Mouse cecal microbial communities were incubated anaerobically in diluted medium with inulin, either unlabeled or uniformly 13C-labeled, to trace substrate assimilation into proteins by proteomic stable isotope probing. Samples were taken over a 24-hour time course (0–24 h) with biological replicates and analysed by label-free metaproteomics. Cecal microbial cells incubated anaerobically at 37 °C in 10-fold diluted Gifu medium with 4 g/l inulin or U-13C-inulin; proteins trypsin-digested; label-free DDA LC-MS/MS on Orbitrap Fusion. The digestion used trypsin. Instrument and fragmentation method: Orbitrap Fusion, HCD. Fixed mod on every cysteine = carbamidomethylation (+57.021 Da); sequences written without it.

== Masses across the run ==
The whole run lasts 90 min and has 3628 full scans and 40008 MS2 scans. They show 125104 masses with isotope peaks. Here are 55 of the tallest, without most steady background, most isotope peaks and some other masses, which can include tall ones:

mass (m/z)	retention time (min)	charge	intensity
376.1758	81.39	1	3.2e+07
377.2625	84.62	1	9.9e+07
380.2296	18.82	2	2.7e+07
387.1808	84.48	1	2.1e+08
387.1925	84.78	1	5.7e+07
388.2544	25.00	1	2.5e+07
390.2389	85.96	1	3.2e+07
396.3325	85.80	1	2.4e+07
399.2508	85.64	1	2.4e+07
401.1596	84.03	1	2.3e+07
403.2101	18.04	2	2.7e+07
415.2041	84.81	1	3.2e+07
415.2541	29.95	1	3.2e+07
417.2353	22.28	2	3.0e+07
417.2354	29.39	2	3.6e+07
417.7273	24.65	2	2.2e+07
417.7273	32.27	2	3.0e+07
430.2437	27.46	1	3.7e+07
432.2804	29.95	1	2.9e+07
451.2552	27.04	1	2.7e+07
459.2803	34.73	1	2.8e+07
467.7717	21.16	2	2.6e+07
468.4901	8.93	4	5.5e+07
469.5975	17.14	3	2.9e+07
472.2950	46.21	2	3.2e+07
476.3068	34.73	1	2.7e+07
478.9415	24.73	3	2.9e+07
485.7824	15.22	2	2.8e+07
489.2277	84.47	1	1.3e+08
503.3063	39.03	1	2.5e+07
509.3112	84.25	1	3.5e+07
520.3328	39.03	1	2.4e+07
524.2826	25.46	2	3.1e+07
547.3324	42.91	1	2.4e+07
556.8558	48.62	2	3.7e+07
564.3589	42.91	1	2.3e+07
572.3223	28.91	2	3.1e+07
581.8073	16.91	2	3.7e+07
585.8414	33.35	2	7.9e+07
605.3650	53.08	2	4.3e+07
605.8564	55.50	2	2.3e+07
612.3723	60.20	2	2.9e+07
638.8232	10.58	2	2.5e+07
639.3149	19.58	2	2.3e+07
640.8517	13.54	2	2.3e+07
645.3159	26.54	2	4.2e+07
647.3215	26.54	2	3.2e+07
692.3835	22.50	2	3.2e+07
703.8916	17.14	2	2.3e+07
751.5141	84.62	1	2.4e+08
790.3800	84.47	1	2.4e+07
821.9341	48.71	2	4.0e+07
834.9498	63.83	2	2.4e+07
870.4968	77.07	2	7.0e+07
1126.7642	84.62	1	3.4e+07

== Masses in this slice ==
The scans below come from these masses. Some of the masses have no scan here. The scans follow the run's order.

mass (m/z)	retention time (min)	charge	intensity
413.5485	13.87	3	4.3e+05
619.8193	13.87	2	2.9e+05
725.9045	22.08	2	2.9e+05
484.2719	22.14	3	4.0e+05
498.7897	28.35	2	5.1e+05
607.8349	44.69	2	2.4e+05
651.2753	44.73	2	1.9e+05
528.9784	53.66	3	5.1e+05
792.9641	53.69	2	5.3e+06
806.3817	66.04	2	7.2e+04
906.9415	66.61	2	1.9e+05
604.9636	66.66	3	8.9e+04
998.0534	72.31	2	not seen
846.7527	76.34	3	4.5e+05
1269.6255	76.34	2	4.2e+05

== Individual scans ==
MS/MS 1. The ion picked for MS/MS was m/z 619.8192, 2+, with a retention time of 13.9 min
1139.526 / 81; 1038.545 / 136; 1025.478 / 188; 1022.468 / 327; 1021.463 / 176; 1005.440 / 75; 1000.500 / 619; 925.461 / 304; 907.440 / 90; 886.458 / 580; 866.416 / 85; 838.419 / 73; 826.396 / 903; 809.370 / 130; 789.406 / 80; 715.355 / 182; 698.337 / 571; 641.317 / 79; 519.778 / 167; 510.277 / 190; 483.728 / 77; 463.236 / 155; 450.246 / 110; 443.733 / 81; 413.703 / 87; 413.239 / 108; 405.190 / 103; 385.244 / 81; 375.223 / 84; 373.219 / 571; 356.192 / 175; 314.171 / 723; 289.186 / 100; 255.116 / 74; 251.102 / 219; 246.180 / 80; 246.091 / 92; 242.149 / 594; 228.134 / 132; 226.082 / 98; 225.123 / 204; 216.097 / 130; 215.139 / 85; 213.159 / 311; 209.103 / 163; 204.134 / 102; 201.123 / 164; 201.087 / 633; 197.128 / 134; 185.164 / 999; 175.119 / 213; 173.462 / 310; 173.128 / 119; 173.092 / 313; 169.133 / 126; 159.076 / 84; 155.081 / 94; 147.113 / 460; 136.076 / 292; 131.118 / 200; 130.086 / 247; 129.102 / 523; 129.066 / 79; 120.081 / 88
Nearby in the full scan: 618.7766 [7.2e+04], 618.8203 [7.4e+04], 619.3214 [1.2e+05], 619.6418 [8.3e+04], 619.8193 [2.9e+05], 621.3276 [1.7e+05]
Best candidate: AELVQGMHPTR
Confidence in the match: almost certain
Interpreted peaks:
- y(7), 826.396
- b(3), 314.171
- b(2), 201.087
- y(3), 373.219
- y(6), 698.337
- a(2), 173.092
- y(8), 925.461
- y(1), 175.119
- y(4), 510.277
- y(3)-17, 356.192
- y(9)^2, 519.778
- y(8)^2, 463.236
- y(9), 1038.545
- y(7)-17, 809.370
- b(4), 413.239
- y(7)-17^2, 405.190
- y(7)^2, 413.703
- b(8), 866.416
- a(4), 385.244
- y(5), 641.317
- a(8), 838.419

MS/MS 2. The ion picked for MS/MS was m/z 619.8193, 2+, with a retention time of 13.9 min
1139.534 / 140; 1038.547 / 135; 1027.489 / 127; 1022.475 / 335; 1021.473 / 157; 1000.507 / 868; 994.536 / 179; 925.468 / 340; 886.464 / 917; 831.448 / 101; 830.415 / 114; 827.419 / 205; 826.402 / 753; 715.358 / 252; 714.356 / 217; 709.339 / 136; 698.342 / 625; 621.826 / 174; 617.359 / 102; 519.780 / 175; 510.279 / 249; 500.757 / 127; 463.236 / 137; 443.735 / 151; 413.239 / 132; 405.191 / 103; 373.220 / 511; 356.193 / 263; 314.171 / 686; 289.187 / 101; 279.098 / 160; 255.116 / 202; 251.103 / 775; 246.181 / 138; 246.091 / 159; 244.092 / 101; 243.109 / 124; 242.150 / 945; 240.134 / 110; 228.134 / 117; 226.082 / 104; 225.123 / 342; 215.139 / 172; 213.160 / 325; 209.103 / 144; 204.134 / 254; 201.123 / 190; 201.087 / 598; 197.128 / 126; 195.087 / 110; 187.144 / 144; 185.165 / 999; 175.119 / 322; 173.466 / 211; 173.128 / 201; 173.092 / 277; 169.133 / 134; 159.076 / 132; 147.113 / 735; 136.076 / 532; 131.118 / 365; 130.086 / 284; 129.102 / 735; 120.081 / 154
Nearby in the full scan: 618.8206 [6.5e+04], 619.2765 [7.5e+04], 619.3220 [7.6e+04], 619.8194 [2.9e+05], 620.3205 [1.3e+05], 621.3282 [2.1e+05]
Same precursor as scan 1 and at about the same time. Shared peaks include scan 1's y(3), y(4), y(6), y(7), y(8), y(8)^2, y(9) and y(9)^2.
Best candidate: AELVQGMHPTR
Confidence in the match: almost certain
Interpreted peaks:
- y(7), 826.402
- b(3), 314.171
- y(6), 698.342
- b(2), 201.087
- y(3), 373.220
- y(8), 925.468
- y(1), 175.119
- a(2), 173.092
- y(3)-17, 356.193
- y(4), 510.279
- y(9)^2, 519.780
- y(8)^2, 463.236
- y(9), 1038.547
- b(4), 413.239
- y(7)-17^2, 405.191

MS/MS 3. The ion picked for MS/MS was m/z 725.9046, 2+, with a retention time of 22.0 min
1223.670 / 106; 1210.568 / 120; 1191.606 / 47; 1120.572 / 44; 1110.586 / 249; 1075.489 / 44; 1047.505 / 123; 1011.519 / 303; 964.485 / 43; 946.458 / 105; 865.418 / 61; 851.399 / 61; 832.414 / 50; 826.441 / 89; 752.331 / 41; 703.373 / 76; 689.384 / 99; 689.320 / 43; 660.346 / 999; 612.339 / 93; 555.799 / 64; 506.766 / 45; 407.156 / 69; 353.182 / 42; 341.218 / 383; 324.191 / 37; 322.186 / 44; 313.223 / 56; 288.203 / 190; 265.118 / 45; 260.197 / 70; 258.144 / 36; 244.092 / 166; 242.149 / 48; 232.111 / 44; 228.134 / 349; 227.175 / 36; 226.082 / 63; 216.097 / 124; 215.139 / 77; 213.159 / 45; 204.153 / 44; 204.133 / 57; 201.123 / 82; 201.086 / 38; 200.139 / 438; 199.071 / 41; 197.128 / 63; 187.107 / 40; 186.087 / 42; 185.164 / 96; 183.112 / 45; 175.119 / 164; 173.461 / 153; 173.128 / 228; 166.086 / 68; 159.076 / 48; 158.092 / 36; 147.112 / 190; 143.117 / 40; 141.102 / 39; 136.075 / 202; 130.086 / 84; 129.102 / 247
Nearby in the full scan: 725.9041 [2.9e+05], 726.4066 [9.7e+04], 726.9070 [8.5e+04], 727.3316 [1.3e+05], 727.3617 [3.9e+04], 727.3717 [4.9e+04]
Best candidate: NLLVGQHTAEQIK
Confidence in the match: almost certain
Interpreted peaks:
- a(2), 200.139
- b(3), 341.218
- b(2), 228.134
- y(9), 1011.519
- y(10), 1110.586
- y(1)-18, 129.102
- y(1), 147.112
- y(11), 1223.670
- y(6), 689.384
- y(11)^2, 612.339
- y(7), 826.441
- y(1)-17, 130.086
- y(2), 260.197
- y(10)^2, 555.799
- a(3), 313.223
- b(11), 1191.606
- b(3)-17, 324.191

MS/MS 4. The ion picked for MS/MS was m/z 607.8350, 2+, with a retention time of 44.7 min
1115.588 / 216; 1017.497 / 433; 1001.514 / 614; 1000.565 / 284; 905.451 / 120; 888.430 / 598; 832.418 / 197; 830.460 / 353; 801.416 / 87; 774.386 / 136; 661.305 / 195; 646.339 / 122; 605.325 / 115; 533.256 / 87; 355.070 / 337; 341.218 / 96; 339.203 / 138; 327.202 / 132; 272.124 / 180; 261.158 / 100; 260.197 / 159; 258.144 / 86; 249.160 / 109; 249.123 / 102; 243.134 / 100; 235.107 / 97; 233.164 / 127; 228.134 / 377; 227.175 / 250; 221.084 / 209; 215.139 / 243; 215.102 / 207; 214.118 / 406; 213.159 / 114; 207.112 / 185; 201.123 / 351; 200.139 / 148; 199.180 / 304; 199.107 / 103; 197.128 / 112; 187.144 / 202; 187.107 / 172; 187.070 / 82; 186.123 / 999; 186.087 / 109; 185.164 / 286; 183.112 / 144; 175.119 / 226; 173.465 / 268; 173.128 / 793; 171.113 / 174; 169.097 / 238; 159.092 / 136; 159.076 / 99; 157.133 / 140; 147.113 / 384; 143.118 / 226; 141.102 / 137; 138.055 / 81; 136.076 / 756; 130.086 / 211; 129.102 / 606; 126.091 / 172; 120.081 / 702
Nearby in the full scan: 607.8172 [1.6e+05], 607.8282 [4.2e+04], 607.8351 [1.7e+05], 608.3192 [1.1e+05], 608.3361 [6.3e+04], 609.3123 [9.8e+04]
Best candidate: VDGLDENIVLK
Confidence in the match: highly likely
Interpreted peaks:
- y(1)-18, 129.102
- y(1), 147.113
- y(7), 830.460
- y(9), 1000.565
- y(10), 1115.588
- y(1)-17, 130.086
- b(2), 215.102
- b(3), 272.124
- a(2), 187.107
- y(2), 260.197

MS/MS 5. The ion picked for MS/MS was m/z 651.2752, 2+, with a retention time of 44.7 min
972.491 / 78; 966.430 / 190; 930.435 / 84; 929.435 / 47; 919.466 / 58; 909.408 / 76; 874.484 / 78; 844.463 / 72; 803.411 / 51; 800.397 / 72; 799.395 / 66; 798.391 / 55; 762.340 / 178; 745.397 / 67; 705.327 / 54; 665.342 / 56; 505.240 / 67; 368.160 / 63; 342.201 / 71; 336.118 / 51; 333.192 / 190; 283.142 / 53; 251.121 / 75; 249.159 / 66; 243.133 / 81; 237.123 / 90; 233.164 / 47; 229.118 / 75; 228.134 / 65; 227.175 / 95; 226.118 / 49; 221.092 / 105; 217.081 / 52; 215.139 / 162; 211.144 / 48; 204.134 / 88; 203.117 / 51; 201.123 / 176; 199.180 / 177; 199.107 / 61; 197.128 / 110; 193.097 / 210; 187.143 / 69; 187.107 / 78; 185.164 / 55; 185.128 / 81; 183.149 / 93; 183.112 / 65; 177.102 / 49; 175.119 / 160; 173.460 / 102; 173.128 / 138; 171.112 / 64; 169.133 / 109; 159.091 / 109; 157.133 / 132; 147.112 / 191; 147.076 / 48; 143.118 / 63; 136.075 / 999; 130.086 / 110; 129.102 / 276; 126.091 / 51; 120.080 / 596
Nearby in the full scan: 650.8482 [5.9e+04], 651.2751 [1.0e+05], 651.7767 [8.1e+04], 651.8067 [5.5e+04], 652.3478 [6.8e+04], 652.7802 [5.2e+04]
Best candidate: DGYGFGAEGDWK
Confidence in the match: almost certain
Interpreted peaks:
- Imm-Y, 136.075
- Imm-F, 120.080
- y(1)-18, 129.102
- y(1), 147.112
- y(2), 333.192
- y(9), 966.430
- y(7), 762.340
- y(1)-17, 130.086
- Imm-W, 159.091
- y(8), 909.408
- y(4), 505.240
- internal YGF, 368.160
- b(3), 336.118

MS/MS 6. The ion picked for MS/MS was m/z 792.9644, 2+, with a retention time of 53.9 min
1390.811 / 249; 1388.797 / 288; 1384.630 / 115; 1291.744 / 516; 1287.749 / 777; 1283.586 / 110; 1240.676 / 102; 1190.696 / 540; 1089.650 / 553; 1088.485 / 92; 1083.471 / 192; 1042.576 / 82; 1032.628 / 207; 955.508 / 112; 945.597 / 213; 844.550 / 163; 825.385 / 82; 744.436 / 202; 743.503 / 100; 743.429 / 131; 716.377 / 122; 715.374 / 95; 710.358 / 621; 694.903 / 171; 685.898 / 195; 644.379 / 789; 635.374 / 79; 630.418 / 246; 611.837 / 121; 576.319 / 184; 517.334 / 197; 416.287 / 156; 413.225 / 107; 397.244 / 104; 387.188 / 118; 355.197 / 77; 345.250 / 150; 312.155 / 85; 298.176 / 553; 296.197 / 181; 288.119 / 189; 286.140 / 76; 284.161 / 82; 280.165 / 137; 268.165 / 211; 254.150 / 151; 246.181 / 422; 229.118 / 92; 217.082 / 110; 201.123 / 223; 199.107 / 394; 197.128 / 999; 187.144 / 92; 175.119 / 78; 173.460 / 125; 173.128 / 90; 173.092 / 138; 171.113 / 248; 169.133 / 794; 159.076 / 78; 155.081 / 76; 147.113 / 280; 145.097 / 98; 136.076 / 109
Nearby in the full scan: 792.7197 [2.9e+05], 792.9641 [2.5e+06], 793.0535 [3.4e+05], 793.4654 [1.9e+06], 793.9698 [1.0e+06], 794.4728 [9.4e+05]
Best candidate: VPTPTGSTTILTAVVK
Confidence in the match: almost certain
Interpreted peaks:
- b(2), 197.128
- a(2), 169.133
- y(13)^2, 644.379
- y(13), 1287.749
- b(3), 298.176
- y(11), 1089.650
- y(12), 1190.696
- y(2), 246.181
- internal PT, 199.107
- y(14), 1388.797
- y(1), 147.113
- internal AV, 171.113
- y(6), 630.418
- y(9), 945.597
- y(10), 1032.628
- y(5), 517.334
- y(14)-18^2, 685.898
- y(14)^2, 694.903
- y(8), 844.550
- y(4), 416.287
- y(3), 345.250
- internal TA, 173.092
- b(3)-18, 280.165
- y(15)^2, 743.429
- b(10), 955.508
- b(13), 1240.676
- y(7), 743.503
- internal TA-28, 145.097
- y(13)-18^2, 635.374
- internal TG, 159.076
- internal TA-18, 155.081

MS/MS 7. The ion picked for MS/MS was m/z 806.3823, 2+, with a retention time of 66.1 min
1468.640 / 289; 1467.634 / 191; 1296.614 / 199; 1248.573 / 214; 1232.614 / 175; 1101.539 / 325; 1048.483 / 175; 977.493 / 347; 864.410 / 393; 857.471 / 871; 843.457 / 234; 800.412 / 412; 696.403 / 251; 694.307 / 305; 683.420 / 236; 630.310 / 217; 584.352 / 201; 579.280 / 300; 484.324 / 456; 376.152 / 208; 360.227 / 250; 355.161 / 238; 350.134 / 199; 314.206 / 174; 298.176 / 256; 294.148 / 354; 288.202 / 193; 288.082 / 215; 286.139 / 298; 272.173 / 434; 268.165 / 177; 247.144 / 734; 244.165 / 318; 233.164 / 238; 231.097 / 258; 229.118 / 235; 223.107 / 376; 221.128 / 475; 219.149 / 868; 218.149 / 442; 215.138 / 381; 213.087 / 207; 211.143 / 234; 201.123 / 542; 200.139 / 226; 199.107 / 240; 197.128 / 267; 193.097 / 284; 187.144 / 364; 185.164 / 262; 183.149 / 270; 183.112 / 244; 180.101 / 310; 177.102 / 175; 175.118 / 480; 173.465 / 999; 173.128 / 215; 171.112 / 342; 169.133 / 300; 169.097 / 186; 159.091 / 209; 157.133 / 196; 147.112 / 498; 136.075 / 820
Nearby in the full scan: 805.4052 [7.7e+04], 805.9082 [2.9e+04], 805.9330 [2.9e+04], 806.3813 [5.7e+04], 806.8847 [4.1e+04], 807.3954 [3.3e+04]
Best candidate: SDIGDFLGIDGEVM[Oxidation]K
Confidence in the match: highly likely
Interpreted peaks:
- y(1), 147.112
- y(8)-64, 800.412
- y(8), 864.410
- y(2), 294.148
- y(9), 977.493
- y(6), 694.307
- y(5), 579.280
- b(4)-18, 355.161
- y(6)-64, 630.310
- y(12), 1296.614
- y(12)-64, 1232.614

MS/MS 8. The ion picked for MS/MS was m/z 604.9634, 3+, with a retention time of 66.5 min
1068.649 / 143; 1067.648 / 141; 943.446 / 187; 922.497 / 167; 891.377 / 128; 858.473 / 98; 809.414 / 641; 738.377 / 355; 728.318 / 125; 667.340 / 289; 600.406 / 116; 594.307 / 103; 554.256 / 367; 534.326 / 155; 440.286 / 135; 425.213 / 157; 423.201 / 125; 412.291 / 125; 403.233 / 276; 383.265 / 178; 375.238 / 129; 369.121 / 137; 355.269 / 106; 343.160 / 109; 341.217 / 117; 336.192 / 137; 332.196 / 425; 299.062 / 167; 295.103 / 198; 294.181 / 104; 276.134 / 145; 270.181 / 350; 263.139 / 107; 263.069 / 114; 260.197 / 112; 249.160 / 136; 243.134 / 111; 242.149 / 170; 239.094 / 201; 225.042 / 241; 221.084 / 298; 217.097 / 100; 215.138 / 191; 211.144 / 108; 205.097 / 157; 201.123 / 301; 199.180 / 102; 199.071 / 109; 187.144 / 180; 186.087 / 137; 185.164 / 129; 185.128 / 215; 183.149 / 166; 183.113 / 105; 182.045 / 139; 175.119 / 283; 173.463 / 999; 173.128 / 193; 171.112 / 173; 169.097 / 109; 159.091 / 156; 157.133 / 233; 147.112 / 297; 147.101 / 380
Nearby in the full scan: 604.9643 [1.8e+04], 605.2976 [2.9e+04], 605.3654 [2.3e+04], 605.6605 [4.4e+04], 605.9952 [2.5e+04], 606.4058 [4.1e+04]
Best candidate: ANEAAAEAYIAALEYSR
Confidence in the match: almost certain
Interpreted peaks:
- y(7), 809.414
- y(4), 554.256
- y(6), 738.377
- y(5), 667.340
- y(1), 175.119
- y(8), 922.497
- y(3), 425.213
- b(2), 186.087
- b(9), 891.377
- b(8), 728.318
- internal EAAA, 343.160

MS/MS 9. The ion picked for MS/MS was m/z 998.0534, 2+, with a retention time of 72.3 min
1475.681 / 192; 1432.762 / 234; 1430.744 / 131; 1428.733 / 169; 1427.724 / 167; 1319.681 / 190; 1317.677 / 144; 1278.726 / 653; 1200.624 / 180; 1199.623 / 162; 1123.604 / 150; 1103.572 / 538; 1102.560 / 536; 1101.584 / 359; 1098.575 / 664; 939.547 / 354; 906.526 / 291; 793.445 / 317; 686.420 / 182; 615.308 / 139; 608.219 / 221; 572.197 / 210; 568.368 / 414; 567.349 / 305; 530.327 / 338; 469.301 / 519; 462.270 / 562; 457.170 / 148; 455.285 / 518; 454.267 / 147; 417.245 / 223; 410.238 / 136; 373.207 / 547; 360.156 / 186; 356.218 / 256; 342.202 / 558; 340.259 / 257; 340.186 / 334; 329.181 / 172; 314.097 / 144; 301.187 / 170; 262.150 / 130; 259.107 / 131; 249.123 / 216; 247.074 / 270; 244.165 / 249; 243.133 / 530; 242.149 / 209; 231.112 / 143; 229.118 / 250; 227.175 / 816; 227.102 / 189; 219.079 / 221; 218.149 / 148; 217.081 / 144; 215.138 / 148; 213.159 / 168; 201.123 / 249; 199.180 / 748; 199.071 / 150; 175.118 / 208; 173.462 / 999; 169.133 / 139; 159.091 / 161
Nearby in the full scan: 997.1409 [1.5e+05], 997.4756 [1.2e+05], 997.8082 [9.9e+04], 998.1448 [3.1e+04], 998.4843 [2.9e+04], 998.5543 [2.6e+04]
Best candidate: IIIEVLDTPEDAGVLAQAK
Confidence in the match: almost certain
Interpreted peaks:
- b(2), 227.175
- a(2), 199.180
- y(11), 1098.575
- internal IEV, 342.202
- b(4), 469.301
- internal IIEV, 455.285
- b(5), 568.368
- y(5), 530.327
- b(3), 340.259
- internal IIE, 356.218
- y(2)-17, 201.123
- y(4), 417.245
- y(7), 686.420
- y(12) M+1, 1200.624
- y(3)-17, 329.181
- y(14) M+1, 1428.733
- y(14), 1427.724
- y(12), 1199.623
- y(2), 218.149

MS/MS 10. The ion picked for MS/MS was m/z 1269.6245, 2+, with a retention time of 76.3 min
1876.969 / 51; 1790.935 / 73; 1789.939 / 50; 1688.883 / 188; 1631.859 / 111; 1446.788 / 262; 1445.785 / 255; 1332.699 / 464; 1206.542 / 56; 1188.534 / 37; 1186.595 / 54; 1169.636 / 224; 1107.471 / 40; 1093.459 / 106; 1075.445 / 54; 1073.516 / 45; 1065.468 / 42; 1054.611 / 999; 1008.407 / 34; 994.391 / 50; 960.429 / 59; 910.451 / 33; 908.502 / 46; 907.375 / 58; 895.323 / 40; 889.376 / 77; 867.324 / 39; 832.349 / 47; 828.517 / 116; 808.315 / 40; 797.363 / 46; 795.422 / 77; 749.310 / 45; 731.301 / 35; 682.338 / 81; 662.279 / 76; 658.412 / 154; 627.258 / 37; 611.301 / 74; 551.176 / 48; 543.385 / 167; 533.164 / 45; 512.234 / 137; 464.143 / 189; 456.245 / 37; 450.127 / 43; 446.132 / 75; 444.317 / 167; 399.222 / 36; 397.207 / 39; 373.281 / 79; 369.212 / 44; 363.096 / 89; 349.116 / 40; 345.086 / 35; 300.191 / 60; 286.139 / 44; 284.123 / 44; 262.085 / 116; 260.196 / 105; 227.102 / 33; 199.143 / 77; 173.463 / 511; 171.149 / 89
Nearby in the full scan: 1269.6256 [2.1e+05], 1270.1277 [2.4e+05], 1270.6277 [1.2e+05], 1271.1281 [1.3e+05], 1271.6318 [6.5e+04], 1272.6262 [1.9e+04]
Best candidate: VVTCSDSTGWIYDPEGIDVALLK
Confidence in the match: almost certain
Interpreted peaks:
- y(10), 1054.611
- y(12), 1332.699
- y(13) M+1, 1446.788
- y(13), 1445.785
- y(11), 1169.636
- internal TCSD, 464.143
- y(15), 1688.883
- y(4), 444.317
- y(5), 543.385
- y(6), 658.412
- internal PEGID, 512.234
- internal TC, 262.085
- y(8), 828.517
- y(14), 1631.859
- b(10), 1093.459
- y(2), 260.196
- a(2), 171.149
- internal CSD, 363.096
- y(3), 373.281
- b(2), 199.143
- b(9)-18, 889.376
- b(6), 662.279
- internal PEGIDV, 611.301
- y(16) M+1, 1790.935
- b(3), 300.191
- b(9), 907.375
- b(11), 1206.542
- b(10)-18, 1075.445
- y(17), 1876.969
- y(16), 1789.939
- b(8)-18, 832.349
- b(7), 749.310
- internal PEG, 284.123
- internal GID, 286.139
- internal CSDS, 450.127
- a(10), 1065.468
- internal TCS, 349.116
- internal PEGI, 397.207
- b(11)-18, 1188.534
- internal IDVA, 399.222
- internal CSD-18, 345.086
- b(7)-18, 731.301
- internal PE, 227.102

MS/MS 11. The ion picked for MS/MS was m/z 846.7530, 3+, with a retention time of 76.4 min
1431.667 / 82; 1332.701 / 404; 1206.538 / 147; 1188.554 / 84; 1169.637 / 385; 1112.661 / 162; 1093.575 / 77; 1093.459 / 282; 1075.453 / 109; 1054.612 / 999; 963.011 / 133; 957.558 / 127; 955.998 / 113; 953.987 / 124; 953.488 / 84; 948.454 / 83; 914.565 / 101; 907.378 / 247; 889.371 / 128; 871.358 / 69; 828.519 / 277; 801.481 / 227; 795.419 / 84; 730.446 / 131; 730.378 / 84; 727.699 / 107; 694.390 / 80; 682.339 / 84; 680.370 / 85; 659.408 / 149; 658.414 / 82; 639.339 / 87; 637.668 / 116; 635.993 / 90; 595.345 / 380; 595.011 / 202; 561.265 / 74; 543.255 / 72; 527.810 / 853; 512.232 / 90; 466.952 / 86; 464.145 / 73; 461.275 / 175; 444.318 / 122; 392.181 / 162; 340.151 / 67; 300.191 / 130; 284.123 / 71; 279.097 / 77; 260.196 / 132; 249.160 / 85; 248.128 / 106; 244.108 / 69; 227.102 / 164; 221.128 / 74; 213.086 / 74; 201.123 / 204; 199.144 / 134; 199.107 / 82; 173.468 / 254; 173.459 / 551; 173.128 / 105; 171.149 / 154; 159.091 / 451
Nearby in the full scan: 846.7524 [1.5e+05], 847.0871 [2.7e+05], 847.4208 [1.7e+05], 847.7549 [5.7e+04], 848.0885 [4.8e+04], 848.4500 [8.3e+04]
The same neutral mass as scan 10, at another charge and at about the same time. Recurring here: that scan's b(11), y(2), y(4), y(6), y(8), y(10), y(11) and y(12).
Best candidate: VVTCSDSTGWIYDPEGIDVALLK
Confidence in the match: almost certain
Interpreted peaks:
- y(10), 1054.612
- y(10)^2, 527.810
- Imm-W, 159.091
- y(12), 1332.701
- y(11), 1169.637
- b(10), 1093.459
- y(8), 828.519
- b(9), 907.378
- internal VT, 201.123
- internal PE, 227.102
- internal IYD, 392.181
- a(2), 171.149
- b(11), 1206.538
- b(2), 199.144
- y(2), 260.196
- b(3), 300.191
- b(9)-18, 889.371
- y(9), 957.558
- y(4), 444.318
- b(10)-18, 1075.453
- internal VT-28, 173.128
- internal PEGID, 512.232
- internal PE-28, 199.107
- y(6), 658.414
- internal YD, 279.097
- internal DP, 213.086
- internal TCSD, 464.145
- internal PEG, 284.123
- internal GW, 244.108

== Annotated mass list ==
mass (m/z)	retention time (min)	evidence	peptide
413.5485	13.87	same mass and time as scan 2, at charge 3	AELVQGMHPTR
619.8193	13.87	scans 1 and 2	AELVQGMHPTR
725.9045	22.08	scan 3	NLLVGQHTAEQIK
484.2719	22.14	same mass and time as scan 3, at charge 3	NLLVGQHTAEQIK
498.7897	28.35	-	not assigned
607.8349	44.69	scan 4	VDGLDENIVLK
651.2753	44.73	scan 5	DGYGFGAEGDWK
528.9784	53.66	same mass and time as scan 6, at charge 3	VPTPTGSTTILTAVVK
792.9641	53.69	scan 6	VPTPTGSTTILTAVVK
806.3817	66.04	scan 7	SDIGDFLGIDGEVM[Oxidation]K
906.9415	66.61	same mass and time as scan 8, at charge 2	ANEAAAEAYIAALEYSR
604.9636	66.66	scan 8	ANEAAAEAYIAALEYSR
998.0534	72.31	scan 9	IIIEVLDTPEDAGVLAQAK
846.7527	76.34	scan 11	VVTCSDSTGWIYDPEGIDVALLK
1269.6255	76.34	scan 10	VVTCSDSTGWIYDPEGIDVALLK